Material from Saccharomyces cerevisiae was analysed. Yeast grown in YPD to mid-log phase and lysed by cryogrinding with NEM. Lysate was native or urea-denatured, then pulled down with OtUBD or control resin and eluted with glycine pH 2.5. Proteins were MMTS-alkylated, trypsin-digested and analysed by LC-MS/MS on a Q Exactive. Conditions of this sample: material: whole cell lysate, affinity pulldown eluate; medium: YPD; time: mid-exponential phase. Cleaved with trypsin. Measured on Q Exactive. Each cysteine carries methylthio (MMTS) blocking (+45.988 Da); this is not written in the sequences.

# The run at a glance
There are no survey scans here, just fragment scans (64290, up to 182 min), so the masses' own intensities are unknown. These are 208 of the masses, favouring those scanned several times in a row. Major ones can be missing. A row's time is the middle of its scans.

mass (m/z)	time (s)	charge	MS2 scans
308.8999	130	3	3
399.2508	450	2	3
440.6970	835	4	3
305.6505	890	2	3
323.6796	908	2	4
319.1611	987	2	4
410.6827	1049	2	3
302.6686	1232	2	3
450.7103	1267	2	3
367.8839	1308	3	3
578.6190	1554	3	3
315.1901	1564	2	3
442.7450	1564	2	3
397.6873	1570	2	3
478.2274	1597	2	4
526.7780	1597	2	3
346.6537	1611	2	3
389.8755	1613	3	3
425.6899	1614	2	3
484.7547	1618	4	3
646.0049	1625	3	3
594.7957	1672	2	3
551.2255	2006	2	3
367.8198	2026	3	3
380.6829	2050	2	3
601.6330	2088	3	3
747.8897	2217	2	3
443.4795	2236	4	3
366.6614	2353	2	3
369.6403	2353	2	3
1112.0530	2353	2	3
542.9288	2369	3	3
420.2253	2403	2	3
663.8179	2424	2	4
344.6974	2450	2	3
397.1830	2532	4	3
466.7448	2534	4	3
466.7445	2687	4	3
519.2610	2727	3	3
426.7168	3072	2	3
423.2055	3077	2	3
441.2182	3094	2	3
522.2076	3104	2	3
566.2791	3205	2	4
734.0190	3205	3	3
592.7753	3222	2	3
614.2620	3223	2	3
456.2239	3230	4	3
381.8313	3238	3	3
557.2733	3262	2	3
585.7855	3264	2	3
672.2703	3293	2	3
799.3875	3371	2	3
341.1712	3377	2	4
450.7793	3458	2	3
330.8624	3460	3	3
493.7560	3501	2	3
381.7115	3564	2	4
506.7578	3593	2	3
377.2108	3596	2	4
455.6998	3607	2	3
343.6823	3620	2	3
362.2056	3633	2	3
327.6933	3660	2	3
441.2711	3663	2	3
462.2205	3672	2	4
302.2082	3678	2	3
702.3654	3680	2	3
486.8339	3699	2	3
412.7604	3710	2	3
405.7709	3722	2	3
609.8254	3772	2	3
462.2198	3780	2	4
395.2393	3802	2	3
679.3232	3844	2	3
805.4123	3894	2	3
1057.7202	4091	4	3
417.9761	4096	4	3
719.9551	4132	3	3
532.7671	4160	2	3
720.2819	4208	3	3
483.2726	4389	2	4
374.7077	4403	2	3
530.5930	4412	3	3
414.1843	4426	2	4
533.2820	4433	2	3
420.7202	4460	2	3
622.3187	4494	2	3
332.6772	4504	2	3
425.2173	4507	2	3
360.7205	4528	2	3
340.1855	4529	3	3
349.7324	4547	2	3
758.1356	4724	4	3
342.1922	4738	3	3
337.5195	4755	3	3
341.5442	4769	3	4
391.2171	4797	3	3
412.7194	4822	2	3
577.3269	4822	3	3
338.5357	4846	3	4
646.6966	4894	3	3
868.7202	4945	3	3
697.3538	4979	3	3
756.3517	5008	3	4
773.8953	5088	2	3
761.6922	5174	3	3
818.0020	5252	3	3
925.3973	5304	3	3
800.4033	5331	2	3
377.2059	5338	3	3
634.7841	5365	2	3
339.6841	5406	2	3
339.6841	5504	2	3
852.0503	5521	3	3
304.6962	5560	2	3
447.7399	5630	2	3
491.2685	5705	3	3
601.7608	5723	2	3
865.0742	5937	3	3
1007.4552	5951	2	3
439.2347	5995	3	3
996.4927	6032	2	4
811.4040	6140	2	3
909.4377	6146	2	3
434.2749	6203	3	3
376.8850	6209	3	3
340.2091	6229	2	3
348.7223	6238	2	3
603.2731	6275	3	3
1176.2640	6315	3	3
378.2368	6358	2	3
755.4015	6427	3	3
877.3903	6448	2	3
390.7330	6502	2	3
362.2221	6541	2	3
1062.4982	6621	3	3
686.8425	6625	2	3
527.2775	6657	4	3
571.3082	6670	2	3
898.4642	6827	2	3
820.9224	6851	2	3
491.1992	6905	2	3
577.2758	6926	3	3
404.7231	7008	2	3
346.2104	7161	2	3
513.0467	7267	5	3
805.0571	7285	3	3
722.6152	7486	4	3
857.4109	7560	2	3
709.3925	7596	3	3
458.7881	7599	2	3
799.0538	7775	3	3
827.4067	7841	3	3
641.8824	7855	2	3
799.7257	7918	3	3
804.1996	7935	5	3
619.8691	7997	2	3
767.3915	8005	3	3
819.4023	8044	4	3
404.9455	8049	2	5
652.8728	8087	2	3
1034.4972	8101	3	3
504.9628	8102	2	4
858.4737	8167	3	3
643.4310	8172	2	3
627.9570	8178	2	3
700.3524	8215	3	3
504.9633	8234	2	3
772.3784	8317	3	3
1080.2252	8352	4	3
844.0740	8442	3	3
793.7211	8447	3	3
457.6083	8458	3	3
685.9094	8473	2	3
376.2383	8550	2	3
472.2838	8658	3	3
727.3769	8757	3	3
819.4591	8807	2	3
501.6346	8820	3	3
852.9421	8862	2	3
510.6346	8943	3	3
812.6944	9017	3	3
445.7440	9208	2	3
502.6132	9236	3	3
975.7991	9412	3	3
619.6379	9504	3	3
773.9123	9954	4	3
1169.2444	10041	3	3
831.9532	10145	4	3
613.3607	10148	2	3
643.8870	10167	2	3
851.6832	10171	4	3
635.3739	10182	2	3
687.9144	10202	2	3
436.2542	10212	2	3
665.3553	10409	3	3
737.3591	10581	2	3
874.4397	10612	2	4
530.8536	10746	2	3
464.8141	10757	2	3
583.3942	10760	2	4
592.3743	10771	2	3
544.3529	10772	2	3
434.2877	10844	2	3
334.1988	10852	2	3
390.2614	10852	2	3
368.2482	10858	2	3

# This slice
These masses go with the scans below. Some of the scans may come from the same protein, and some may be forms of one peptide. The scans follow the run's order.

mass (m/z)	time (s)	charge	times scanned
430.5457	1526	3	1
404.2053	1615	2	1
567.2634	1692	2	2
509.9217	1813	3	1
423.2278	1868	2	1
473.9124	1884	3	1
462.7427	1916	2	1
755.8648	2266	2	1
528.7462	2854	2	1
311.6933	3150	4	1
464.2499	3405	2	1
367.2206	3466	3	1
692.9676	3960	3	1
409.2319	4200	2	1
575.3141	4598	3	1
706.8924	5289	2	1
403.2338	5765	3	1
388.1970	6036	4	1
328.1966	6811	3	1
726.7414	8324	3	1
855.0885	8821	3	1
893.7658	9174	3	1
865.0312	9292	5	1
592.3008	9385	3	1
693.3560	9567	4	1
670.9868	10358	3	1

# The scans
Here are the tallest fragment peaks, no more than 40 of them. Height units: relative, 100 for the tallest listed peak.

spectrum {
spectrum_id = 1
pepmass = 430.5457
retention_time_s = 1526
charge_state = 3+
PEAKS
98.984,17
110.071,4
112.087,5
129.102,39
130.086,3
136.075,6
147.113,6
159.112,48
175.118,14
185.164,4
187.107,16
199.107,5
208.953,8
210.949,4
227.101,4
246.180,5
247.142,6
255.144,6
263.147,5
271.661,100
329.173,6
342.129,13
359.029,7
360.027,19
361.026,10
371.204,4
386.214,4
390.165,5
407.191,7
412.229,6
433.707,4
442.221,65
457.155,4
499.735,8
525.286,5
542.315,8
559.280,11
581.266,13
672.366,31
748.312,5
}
Best candidate: KYDPEDPNRR (99%)
Protein: Nucleolar GTP-binding protein 1 (NOG1, Q02892)
Fragment ions: imm(R-NH3) at 112.087, imm(Y) at 136.075, y1 at 175.118, int. PE-CO at 199.107, int. PE at 227.101, y4-NH3^2+ at 263.147, y4^2+ at 271.661, y5^2+ at 329.173, int. DPE at 342.129, b3-NH3 at 390.165, b3 at 407.191, y7-NH3^2+ at 433.707, y7^2+ at 442.221, int. DPED at 457.155, y8^2+ at 499.735, y4-NH3 at 525.286, y4 at 542.315, y9^2+ at 581.266, b6 at 748.312

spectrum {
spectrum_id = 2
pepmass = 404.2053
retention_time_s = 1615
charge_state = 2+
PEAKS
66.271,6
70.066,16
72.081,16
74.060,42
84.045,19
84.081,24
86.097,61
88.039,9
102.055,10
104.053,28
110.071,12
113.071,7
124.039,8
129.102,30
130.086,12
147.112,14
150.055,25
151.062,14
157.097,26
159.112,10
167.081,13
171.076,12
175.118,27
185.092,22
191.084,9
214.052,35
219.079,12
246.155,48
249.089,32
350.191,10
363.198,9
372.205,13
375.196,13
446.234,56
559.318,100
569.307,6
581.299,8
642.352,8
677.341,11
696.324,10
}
Best candidate: TM[+15.9949]IAEAR (99%)
Protein: Nucleolar GTP-binding protein 1 (NOG1, Q02892)
Fragment ions: a1 at 74.060, imm(E-H2O) at 84.045, imm(L/I) at 86.097, imm(E) at 102.055, imm(M) at 104.053, y1 at 175.118, b2-CH4SO at 185.092, y2 at 246.155, b2 at 249.089, parent-CH4SO^2+ at 372.205, y3 at 375.196, y4 at 446.234, y5 at 559.318, y6-CH4SO at 642.352

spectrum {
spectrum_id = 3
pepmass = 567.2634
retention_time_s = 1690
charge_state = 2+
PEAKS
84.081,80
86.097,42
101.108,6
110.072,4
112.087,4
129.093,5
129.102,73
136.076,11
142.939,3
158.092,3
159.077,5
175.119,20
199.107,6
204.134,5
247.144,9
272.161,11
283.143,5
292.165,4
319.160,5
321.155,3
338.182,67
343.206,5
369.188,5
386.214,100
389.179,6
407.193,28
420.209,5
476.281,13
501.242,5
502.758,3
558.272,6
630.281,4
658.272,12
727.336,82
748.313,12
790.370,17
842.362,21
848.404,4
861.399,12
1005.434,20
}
Against scan 1, this peptide measures about 156.10 Da lighter. Recurring here: scan 1's b3, b6 and y1. Moved by the same mass: scan 1's y4 to 386.214 (y3 here).
Best candidate: KYDPEDPNR (99%)
Protein: Nucleolar GTP-binding protein 1 (NOG1, Q02892)
Fragment ions: imm(K-NH3) at 84.081, a1 at 101.108, imm(R-NH3) at 112.087, imm(Y) at 136.076, y1-NH3 at 158.092, y1 at 175.119, b2 at 292.165, y3-NH3 at 369.188, y3 at 386.214, b3-H2O at 389.179, b3 at 407.193, y4 at 501.242, y5 at 630.281, y6 at 727.336, b6 at 748.313, y7 at 842.362, y8 at 1005.434

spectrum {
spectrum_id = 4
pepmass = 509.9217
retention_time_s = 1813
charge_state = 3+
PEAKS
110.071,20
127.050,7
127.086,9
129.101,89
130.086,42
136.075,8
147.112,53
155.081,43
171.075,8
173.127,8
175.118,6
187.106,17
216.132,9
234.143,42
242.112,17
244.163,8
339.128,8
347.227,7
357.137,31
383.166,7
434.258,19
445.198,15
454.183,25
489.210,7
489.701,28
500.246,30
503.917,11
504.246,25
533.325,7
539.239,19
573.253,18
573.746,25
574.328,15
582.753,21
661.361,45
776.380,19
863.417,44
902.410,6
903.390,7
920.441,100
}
Best candidate: QGESDRHNAVSLSK (90%)
Protein: Nucleolar GTP-binding protein 1 (NOG1, Q02892)
Fragment ions: imm(H) at 110.071, y1-H2O at 129.101, y1-NH3 at 130.086, y1 at 147.112, y2-H2O at 216.132, y2 at 234.143, y3 at 347.227, y4 at 434.258, b8-NH3^2+ at 454.183, b9-H2O^2+ at 489.210, b9-NH3^2+ at 489.701, parent-H2O^3+ at 503.917, parent-NH3^3+ at 504.246, y5 at 533.325, b10-NH3^2+ at 539.239, b11-NH3^2+ at 582.753

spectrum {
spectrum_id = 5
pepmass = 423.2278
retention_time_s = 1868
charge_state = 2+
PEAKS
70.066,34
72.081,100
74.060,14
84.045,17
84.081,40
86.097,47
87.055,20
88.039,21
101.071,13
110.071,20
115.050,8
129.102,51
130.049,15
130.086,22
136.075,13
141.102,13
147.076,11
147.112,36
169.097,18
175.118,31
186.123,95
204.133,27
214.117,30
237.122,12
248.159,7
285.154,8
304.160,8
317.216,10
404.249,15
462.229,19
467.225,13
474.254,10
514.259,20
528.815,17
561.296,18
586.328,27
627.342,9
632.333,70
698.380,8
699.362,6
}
Best candidate: NVAVTADR (95%)
Protein: tRNA (guanosine(18)-2'-O)-methyltransferase (TRM3, Q07527)
Fragment ions: imm(V) at 72.081, imm(T) at 74.060, a1 at 87.055, imm(D) at 88.039, y1 at 175.118, a2 at 186.123, b2 at 214.117, b3 at 285.154, y4 at 462.229, y5 at 561.296, y6 at 632.333

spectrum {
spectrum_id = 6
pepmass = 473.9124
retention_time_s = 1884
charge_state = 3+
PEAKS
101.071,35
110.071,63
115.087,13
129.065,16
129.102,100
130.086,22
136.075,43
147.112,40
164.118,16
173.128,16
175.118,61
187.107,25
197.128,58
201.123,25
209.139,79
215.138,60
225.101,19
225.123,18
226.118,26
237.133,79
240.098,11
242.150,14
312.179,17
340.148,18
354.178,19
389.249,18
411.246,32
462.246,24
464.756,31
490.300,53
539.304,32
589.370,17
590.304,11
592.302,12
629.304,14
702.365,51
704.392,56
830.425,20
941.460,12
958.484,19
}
Best candidate: HVPQQQYQVHR (99%)
Protein: Rab proteins geranylgeranyltransferase component A (MRS6, P32864)
Fragment ions: imm(Q) at 101.071, imm(H) at 110.071, imm(Y) at 136.075, y1 at 175.118, int. VP at 197.128, a2 at 209.139, int. PQ at 226.118, b2 at 237.133, y2 at 312.179, int. PQQ at 354.178, y3 at 411.246, b4 at 462.246, y4 at 539.304, b5 at 590.304, y9^2+ at 592.302, y5 at 702.365, y6 at 830.425, y7-NH3 at 941.460, y7 at 958.484
Probable co-eluting peptide: EIDVTGGKK/2 at m/z 473.76, with y1 at 147.112, y4 at 389.249, y5 at 490.300, y6 at 589.370, y7 at 704.392

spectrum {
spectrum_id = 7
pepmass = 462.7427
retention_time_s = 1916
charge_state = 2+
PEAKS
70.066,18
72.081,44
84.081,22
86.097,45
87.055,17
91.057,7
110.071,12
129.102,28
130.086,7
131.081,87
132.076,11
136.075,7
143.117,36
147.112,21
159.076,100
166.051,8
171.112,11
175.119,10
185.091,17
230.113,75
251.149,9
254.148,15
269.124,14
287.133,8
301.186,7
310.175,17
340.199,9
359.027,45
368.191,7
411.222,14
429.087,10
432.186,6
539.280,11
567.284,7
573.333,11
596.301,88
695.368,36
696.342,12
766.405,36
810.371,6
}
Best candidate: SAAVGGATYK (99%)
Protein: Rab proteins geranylgeranyltransferase component A (MRS6, P32864)
Fragment ions: imm(V) at 72.081, imm(K-NH3) at 84.081, y1-H2O at 129.102, y1-NH3 at 130.086, a2 at 131.081, imm(Y) at 136.075, int. AV-CO at 143.117, y1 at 147.112, b2 at 159.076, int. AV at 171.112, b3 at 230.113, int. GGAT at 287.133, y2 at 310.175, b5-H2O at 368.191, y3 at 411.222, y5 at 539.280, y6 at 596.301, y7 at 695.368, y8 at 766.405

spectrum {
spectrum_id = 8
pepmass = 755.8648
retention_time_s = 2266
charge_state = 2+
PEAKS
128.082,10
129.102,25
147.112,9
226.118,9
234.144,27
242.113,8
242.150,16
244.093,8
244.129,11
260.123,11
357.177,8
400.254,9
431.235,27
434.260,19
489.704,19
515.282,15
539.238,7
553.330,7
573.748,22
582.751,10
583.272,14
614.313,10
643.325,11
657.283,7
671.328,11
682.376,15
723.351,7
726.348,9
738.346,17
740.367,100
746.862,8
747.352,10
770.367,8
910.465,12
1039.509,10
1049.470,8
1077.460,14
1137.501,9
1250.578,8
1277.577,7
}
Compared with scan 4, the neutral mass is about 17.03 Da lighter. Recurring here: that scan's y1, y2 and y4.
Best candidate: [-17.0265]-QGESDRHNAVSLSK (90%)
Protein: Nucleolar GTP-binding protein 1 (NOG1, Q02892)
Fragment ions: y1-H2O at 129.102, y1 at 147.112, y2 at 234.144, y4 at 434.260, b9^2+ at 489.704, b10^2+ at 539.238, b11-H2O^2+ at 573.748, b11^2+ at 582.751, parent-H2O^2+ at 746.862, parent-NH3^2+ at 747.352, a10 at 1049.470, b10 at 1077.460, b12 at 1277.577

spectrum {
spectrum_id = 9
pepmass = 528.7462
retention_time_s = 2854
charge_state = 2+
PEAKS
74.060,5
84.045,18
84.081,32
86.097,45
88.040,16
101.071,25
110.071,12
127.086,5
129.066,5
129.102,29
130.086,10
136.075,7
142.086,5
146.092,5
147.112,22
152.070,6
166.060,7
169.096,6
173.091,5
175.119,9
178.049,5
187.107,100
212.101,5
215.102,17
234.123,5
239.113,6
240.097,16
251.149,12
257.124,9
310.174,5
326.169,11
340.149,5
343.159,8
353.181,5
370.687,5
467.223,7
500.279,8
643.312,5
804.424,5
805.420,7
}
Best candidate: no confident match

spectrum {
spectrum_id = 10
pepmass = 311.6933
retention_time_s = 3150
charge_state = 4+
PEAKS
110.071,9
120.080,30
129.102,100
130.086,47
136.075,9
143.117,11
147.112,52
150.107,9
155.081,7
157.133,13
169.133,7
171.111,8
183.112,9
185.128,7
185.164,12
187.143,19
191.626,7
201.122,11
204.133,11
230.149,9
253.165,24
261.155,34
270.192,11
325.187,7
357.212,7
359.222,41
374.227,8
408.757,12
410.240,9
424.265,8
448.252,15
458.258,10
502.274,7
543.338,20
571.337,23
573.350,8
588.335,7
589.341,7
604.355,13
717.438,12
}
Best candidate: KTPTVIRPGFK (99%)
Protein: Nucleolar GTP-binding protein 1 (NOG1, Q02892)
Fragment ions: imm(F) at 120.080, y1-H2O at 129.102, y1-NH3 at 130.086, y1 at 147.112, b2 at 230.149, y6^2+ at 359.222, y7^2+ at 408.757, b4-H2O at 410.240, int. IRPG at 424.265, y4 at 448.252, y5 at 604.355, y6 at 717.438

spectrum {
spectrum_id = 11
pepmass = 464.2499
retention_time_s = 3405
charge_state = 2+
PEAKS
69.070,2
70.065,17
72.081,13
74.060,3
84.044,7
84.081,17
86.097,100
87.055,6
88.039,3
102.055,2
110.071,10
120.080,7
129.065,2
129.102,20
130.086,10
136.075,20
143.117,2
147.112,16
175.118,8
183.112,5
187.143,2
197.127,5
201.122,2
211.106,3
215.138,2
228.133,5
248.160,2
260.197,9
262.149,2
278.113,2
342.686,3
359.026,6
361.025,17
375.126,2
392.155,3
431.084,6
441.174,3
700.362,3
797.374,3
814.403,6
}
Best candidate: LNNYYIK (95%)
Protein: tRNA (guanosine(18)-2'-O)-methyltransferase (TRM3, Q07527)
Fragment ions: imm(K-NH3) at 84.081, imm(L/I) at 86.097, imm(N) at 87.055, y1-H2O at 129.102, y1-NH3 at 130.086, imm(Y) at 136.075, y1 at 147.112, b2-NH3 at 211.106, b2 at 228.133, y2 at 260.197, int. NY at 278.113, int. NNY at 392.155, int. NYY at 441.174, y5 at 700.362, y6-NH3 at 797.374, y6 at 814.403

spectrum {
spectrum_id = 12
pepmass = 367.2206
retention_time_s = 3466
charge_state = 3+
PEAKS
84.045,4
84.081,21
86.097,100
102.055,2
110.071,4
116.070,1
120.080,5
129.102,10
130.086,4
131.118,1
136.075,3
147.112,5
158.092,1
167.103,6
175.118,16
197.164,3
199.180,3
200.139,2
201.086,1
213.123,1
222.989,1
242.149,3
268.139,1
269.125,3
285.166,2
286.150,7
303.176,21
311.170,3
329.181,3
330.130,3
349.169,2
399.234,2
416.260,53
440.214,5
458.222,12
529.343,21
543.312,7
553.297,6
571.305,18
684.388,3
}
Best candidate: KAEEILLQR (99%)
Protein: Essential for maintenance of the cell wall protein 1 (EMW1, P42842)
Fragment ions: imm(E-H2O) at 84.045, imm(K-NH3) at 84.081, imm(L/I) at 86.097, imm(E) at 102.055, y1-NH3 at 158.092, y1 at 175.118, b2 at 200.139, int. AE at 201.086, int. LQ at 242.149, y2-H2O at 285.166, y2-NH3 at 286.150, y2 at 303.176, b3-H2O at 311.170, b3 at 329.181, int. AEE at 330.130, y3-NH3 at 399.234, y3 at 416.260, b4-H2O at 440.214, b4 at 458.222, y4 at 529.343, a5 at 543.312, b5-H2O at 553.297, b5 at 571.305, b6 at 684.388

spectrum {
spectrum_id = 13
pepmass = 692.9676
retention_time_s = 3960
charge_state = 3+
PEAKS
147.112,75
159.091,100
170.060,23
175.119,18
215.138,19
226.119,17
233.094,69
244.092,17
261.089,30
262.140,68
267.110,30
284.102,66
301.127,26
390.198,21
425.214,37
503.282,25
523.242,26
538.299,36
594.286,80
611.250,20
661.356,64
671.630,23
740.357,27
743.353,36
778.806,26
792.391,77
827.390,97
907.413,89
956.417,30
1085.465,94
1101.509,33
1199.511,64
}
Best candidate: MEEHM[+15.9949]STLGHDMSALQDK at M+1 (90%) or M[+15.9949]EEHMSTLGHDMSALQDK at M+1 (5%)
The site of the modification is ambiguous.
Protein: Nucleolar GTP-binding protein 1 (NOG1, Q02892)
Fragment ions (top candidate): y1 at 147.112, a2 at 233.094, b2 at 261.089, y2 at 262.140, y3 at 390.198, y4 at 503.282, y6 at 661.356, y7 at 792.391, y8 at 907.413

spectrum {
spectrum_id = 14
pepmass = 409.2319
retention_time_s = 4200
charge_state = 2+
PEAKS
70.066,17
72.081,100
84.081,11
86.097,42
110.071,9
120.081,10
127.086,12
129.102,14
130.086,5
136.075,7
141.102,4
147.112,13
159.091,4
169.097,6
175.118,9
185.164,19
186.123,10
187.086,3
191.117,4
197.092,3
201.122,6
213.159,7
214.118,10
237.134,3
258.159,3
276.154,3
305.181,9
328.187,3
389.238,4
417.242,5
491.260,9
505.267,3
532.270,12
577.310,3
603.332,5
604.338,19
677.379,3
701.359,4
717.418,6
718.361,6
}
Best candidate: VNIWSAK (98%)
Protein: GRASP65 homolog protein 1 (GRH1, Q04410)
Fragment ions: imm(V) at 72.081, imm(K-NH3) at 84.081, imm(L/I) at 86.097, y1-H2O at 129.102, y1-NH3 at 130.086, y1 at 147.112, imm(W) at 159.091, a2 at 186.123, b2-NH3 at 197.092, y2-NH3 at 201.122, b2 at 214.118, y3 at 305.181, y4 at 491.260, y5 at 604.338, y6-NH3 at 701.359

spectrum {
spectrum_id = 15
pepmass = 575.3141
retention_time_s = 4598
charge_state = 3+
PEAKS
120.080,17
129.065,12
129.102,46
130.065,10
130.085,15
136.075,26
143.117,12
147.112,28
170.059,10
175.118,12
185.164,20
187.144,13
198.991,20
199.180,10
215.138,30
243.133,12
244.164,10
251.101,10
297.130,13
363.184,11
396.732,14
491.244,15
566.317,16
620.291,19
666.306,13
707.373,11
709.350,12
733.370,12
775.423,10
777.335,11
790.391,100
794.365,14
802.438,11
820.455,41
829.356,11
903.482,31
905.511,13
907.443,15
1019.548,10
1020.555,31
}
Best candidate: KKEGYTLIGLEQTDK at M+1 (99%)
Protein: tRNA (guanosine(18)-2'-O)-methyltransferase (TRM3, Q07527)
Fragment ions: b2^2+ at 129.102, y1-NH3 at 130.085, imm(Y) at 136.075, y1 at 147.112, int. TL-CO at 187.144, int. TL at 215.138, int. LE at 243.133, y3 at 363.184, y4 at 491.244, y5 at 620.291, b6 at 707.373, y6 at 733.370, y7 at 790.391, b7-H2O at 802.438, b7 at 820.455, y8 at 903.482

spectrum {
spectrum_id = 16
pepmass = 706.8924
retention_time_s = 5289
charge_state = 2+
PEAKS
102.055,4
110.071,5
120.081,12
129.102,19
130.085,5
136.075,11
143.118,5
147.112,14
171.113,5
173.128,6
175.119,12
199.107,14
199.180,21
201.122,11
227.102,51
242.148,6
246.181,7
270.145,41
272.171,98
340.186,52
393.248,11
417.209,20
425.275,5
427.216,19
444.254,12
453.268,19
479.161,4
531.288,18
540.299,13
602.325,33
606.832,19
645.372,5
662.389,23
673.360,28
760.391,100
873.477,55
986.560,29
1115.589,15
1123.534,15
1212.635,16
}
Best candidate: ISPELISAASTPAR (99%)
Protein: Histone acetyltransferase RTT109 (RTT109, Q07794)
Fragment ions: imm(E) at 102.055, int. TP-CO at 171.113, a2 at 173.128, y1 at 175.119, int. TP at 199.107, b2 at 201.122, int. PE at 227.102, int. TPA at 270.145, int. PEL at 340.186, b4 at 427.216, y4 at 444.254, int. PELI at 453.268, y5 at 531.288, b5 at 540.299, y6 at 602.325, y12^2+ at 606.832, y7 at 673.360, y8 at 760.391, y9 at 873.477, y10 at 986.560, y11 at 1115.589, y12 at 1212.635

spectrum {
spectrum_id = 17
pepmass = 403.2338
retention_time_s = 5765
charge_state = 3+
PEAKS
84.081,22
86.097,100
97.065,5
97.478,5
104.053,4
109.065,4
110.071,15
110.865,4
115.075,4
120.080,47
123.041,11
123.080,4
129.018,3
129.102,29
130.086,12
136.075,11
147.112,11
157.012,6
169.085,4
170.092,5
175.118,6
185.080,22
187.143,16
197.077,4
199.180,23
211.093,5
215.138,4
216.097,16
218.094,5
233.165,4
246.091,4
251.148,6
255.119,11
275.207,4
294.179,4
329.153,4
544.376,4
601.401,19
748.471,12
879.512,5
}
Best candidate: LTNMFGGVLKK (99%)
Protein: tRNA (guanosine(18)-2'-O)-methyltransferase (TRM3, Q07527)
Fragment ions: imm(K-NH3) at 84.081, imm(L/I) at 86.097, imm(M) at 104.053, imm(F) at 120.080, y1-H2O at 129.102, y1-NH3 at 130.086, y1 at 147.112, a2 at 187.143, b2 at 215.138, int. TN at 216.097, int. NM-CO at 218.094, int. NM at 246.091, y2 at 275.207, y5 at 544.376, y6 at 601.401, y7 at 748.471, y8 at 879.512

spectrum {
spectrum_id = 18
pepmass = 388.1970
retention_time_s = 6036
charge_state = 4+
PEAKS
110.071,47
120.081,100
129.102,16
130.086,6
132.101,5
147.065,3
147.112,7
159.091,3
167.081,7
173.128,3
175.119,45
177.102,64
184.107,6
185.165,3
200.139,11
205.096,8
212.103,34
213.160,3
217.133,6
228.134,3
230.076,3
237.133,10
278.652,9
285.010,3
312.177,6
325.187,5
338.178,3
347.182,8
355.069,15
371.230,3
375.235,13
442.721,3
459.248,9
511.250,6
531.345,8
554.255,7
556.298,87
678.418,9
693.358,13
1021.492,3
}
Best candidate: GFPNINDVHPFHR (99%)
Protein: Nucleolar GTP-binding protein 1 (NOG1, Q02892)
Fragment ions: imm(H) at 110.071, imm(F) at 120.081, y1 at 175.119, a2 at 177.102, int. PN-CO at 184.107, int. NI-CO at 200.139, b2 at 205.096, int. PN at 212.103, int. NI at 228.134, int. ND at 230.076, int. VH at 237.133, y4^2+ at 278.652, y2 at 312.177, int. PNI at 325.187, y5^2+ at 347.182, y3 at 459.248, y8^2+ at 511.250, int. PNIND at 554.255, y4 at 556.298, y5 at 693.358, y8 at 1021.492

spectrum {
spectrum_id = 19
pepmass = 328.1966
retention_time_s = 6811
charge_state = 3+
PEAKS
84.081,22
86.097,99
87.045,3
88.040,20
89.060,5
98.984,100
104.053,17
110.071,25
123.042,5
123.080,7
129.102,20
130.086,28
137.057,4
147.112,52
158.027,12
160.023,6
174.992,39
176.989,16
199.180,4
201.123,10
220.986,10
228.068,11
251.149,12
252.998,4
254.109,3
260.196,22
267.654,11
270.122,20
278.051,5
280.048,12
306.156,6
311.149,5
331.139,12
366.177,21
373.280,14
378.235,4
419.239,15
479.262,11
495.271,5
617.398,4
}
Best candidate: DLHLMLIK (99%)
Protein: tRNA (guanosine(18)-2'-O)-methyltransferase (TRM3, Q07527)
Fragment ions: imm(K-NH3) at 84.081, imm(L/I) at 86.097, a1 at 88.040, imm(M) at 104.053, imm(H) at 110.071, y1-H2O at 129.102, y1-NH3 at 130.086, y1 at 147.112, a2 at 201.123, int. LH at 251.149, y2 at 260.196, b3 at 366.177, y3 at 373.280, b4 at 479.262, int. LHLM at 495.271, y5 at 617.398

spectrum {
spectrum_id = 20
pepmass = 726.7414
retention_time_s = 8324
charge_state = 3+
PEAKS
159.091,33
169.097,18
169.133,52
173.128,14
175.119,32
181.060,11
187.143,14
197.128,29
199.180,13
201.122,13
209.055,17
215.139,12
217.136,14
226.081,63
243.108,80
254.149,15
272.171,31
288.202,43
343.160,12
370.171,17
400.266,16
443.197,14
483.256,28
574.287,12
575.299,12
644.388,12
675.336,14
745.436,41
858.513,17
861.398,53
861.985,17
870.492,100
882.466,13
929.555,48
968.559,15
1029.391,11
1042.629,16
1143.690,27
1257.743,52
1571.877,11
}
Best candidate: NQPVPASNINTLAITMLKPR (99%)
Protein: Histone acetyltransferase RTT109 (RTT109, Q07794)
Fragment ions: int. PA at 169.097, int. PV-CO at 169.133, y1 at 175.119, int. TL-CO at 187.143, int. PV at 197.128, int. TL at 215.139, b2-NH3 at 226.081, b2 at 243.108, y2 at 272.171, int. PASN at 370.171, y3 at 400.266, int. PASNI at 483.256, y5 at 644.388, y6 at 745.436, y7 at 858.513, y16-NH3^2+ at 861.985, y16^2+ at 870.492, y8 at 929.555, y18^2+ at 968.559, y9 at 1042.629, y10 at 1143.690, y11 at 1257.743, y14 at 1571.877

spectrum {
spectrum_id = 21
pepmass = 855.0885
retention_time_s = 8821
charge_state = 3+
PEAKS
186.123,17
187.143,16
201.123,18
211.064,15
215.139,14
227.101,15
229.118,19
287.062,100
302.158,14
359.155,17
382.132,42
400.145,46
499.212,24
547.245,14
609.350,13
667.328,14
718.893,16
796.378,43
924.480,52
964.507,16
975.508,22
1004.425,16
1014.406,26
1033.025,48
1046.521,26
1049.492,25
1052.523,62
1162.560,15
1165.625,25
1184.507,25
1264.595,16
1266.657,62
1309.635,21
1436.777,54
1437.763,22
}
Best candidate: HCLVN[+0.9840]GLDDIGITLQKEEYISR (98%)
Protein: 3-isopropylmalate dehydratase (LEU1, P07264)
Fragment ions: int. IT-CO at 187.143, int. IS at 201.123, int. IT at 215.139, int. LD at 229.118, b2 at 287.062, b3-H2O at 382.132, b3 at 400.145, b4 at 499.212, y5 at 667.328, y12^2+ at 718.893, y6 at 796.378, y7 at 924.480, y17^2+ at 975.508, b9 at 1014.406, y18^2+ at 1033.025, y8 at 1052.523, y9 at 1165.625, b11 at 1184.507, y10 at 1266.657, y12 at 1436.777

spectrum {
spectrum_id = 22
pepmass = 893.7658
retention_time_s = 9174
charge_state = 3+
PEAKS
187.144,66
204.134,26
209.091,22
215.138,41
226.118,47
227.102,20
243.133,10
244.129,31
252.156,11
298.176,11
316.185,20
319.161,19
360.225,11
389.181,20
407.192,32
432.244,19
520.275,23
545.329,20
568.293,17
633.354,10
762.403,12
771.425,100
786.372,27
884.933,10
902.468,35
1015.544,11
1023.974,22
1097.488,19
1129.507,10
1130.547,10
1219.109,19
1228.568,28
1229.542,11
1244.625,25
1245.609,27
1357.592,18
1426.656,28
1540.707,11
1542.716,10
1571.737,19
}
Best candidate: DKYLLEDDEWKNDIMPEILDGK (99%)
Protein: Nucleolar GTP-binding protein 1 (NOG1, Q02892)
Fragment ions: y2 at 204.134, int. LE-CO at 215.138, b2-H2O at 226.118, b2-NH3 at 227.102, int. LE at 243.133, b2 at 244.129, y3 at 319.161, b3-H2O at 389.181, b3 at 407.192, y4 at 432.244, b4 at 520.275, y5 at 545.329, int. PEILD at 568.293, b5 at 633.354, b6 at 762.403, y7 at 771.425, y8 at 902.468, y9 at 1015.544, y17^2+ at 1023.974, y11 at 1244.625

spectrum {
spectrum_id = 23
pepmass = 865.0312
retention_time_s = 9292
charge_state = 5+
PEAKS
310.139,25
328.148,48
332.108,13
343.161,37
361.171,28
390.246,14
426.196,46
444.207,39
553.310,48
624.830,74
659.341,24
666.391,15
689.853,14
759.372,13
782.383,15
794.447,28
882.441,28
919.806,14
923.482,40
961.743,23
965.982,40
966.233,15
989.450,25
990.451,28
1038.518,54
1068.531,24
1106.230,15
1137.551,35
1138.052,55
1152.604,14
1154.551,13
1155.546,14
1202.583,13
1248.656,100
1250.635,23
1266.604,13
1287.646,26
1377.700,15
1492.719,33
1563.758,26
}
Best candidate: TTSATPETFALESDLLLEKPHFESIADEPLDEQIYSKR (90%)
Protein: Essential for maintenance of the cell wall protein 1 (EMW1, P42842)
Fragment ions: int. TPE-H2O at 310.139, int. TPE at 328.148, int. ESD at 332.108, b4-H2O at 343.161, b4 at 361.171, y3 at 390.246, b5-H2O at 444.207, y4 at 553.310, y10^2+ at 624.830, int. PETFAL at 659.341, y5 at 666.391, y13^2+ at 782.383, y6 at 794.447, y15^2+ at 882.441, y23^3+ at 919.806, b10-H2O at 989.450, b10-H2O isotope at 990.451, y8 at 1038.518, y19^2+ at 1137.551, y19^2+ isotope at 1138.052, y10 at 1248.656, y11 at 1377.700, y12 at 1492.719, y13 at 1563.758

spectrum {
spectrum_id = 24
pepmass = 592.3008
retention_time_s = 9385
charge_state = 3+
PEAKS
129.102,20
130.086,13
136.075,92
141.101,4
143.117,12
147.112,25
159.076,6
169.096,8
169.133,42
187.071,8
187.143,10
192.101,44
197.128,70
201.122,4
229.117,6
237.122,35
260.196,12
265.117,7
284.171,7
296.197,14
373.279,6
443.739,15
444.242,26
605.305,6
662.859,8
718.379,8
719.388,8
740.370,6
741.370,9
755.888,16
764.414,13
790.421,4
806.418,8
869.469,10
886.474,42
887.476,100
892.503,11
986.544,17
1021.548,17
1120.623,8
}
Best candidate: YTGEGFVEKFEDILK (99%)
Protein: Nucleolar GTP-binding protein 1 (NOG1, Q02892)
Fragment ions: y1-H2O at 129.102, y1-NH3 at 130.086, imm(Y) at 136.075, y1 at 147.112, y3^2+ at 187.143, a2 at 237.122, y2 at 260.196, b2 at 265.117, y3 at 373.279, y11^2+ at 662.859, y12-H2O^2+ at 718.379, y13^2+ at 755.888, y6 at 764.414, y14^2+ at 806.418, y7 at 892.503, y8 at 1021.548, y9 at 1120.623

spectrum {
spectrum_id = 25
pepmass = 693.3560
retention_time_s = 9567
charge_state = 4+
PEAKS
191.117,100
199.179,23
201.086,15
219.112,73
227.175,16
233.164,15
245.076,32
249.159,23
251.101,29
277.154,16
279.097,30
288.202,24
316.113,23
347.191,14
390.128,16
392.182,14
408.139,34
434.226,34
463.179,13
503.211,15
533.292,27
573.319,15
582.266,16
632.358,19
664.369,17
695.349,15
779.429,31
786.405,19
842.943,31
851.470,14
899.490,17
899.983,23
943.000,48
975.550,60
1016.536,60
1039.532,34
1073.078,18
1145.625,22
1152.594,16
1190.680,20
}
Best candidate: FAEDYLFSLLEDHSKPVFVVSAEK (99%)
Protein: tRNA (guanosine(18)-2'-O)-methyltransferase (TRM3, Q07527)
Fragment ions: a2 at 191.117, int. LL-CO at 199.179, int. AE at 201.086, b2 at 219.112, int. LL at 227.175, int. ED at 245.076, int. YL-CO at 249.159, int. DY-CO at 251.101, int. YL at 277.154, int. DY at 279.097, int. AED at 316.113, y3 at 347.191, int. EDY-H2O at 390.128, int. DYL at 392.182, int. EDY at 408.139, y4 at 434.226, b4 at 463.179, y5 at 533.292, y6 at 632.358, y12^2+ at 664.369, y7 at 779.429, y14^2+ at 786.405, y15^2+ at 842.943, y16^2+ at 899.490, y17^2+ at 943.000, y9 at 975.550, y18^2+ at 1016.536, y19^2+ at 1073.078, y11 at 1190.680

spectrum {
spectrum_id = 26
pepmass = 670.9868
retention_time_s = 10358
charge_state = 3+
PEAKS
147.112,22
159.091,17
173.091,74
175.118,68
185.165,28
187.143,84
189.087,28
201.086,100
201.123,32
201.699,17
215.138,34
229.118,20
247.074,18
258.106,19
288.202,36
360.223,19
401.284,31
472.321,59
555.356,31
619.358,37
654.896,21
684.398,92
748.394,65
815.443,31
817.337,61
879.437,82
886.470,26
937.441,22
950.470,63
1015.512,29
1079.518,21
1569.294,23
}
Best candidate: AEMDIDAALEAMEM[+15.9949]ALLR at M+2 (99%)
Protein: Rab proteins geranylgeranyltransferase component A (MRS6, P32864)
Fragment ions: a2 at 173.091, y1 at 175.118, b2 at 201.086, int. DI-CO at 201.123, int. DI at 229.118, int. MD at 247.074, int. DAA at 258.106, y2 at 288.202, y3 at 401.284, y4 at 472.321, y5-CH4SO at 555.356, y5 at 619.358, y6-CH4SO at 684.398, y6 at 748.394, y7-CH4SO at 815.443, b8 at 817.337, y7 at 879.437, y8 at 950.470, y9 at 1079.518

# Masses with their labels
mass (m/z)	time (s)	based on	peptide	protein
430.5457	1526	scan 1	KYDPEDPNRR	NOG1
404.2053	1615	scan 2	TM[+15.9949]IAEAR	NOG1
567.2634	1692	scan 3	KYDPEDPNR	NOG1
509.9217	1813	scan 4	QGESDRHNAVSLSK	NOG1
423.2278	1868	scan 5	NVAVTADR	TRM3
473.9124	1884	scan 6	HVPQQQYQVHR	MRS6
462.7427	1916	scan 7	SAAVGGATYK	MRS6
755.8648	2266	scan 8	[-17.0265]-QGESDRHNAVSLSK	NOG1
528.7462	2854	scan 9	unassigned	-
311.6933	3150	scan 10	KTPTVIRPGFK	NOG1
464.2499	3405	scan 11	LNNYYIK	TRM3
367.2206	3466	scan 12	KAEEILLQR	EMW1
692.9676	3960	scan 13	MEEHM[+15.9949]STLGHDMSALQDK at M+1 (site uncertain)	NOG1
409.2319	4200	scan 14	VNIWSAK	GRH1
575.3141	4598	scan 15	KKEGYTLIGLEQTDK at M+1	TRM3
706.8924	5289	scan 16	ISPELISAASTPAR	RTT109
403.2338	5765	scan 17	LTNMFGGVLKK	TRM3
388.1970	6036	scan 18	GFPNINDVHPFHR	NOG1
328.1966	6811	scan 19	DLHLMLIK	TRM3
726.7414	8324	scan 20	NQPVPASNINTLAITMLKPR	RTT109
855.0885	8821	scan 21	HCLVN[+0.9840]GLDDIGITLQKEEYISR	LEU1
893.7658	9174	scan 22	DKYLLEDDEWKNDIMPEILDGK	NOG1
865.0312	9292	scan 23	TTSATPETFALESDLLLEKPHFESIADEPLDEQIYSKR	EMW1
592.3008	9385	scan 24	YTGEGFVEKFEDILK	NOG1
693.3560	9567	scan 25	FAEDYLFSLLEDHSKPVFVVSAEK	TRM3
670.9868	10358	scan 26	AEMDIDAALEAMEM[+15.9949]ALLR at M+2	MRS6

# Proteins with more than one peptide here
- Scans 1, 2, 3, 4, 8, 10, 13, 18, 22 and 24: 9 peptides of Nucleolar GTP-binding protein 1 (NOG1, Q02892). These scans cover residues 28-38, 52-79, 387-396, 418-439, 502-508, 531-548 and 619-632 of its 647 residues.
- Scans 5, 11, 15, 17, 19 and 25: 6 peptides of tRNA (guanosine(18)-2'-O)-methyltransferase (TRM3, Q07527). These scans cover residues 834-841, 941-947, 1069-1092, 1192-1202, 1329-1336 and 1356-1370 of its 1436 residues.
- Scans 6, 7 and 26: 3 peptides of Rab proteins geranylgeranyltransferase component A (MRS6, P32864). These scans cover residues 294-303, 345-355 and 422-439 of its 603 residues.
- Scans 12 and 23: 2 peptides of Essential for maintenance of the cell wall protein 1 (EMW1, P42842). These scans cover residues 320-357 and 554-562 of its 904 residues.
- Scans 16 and 20: 2 peptides of Histone acetyltransferase RTT109 (RTT109, Q07794). These scans cover residues 133-146 and 408-427 of its 436 residues.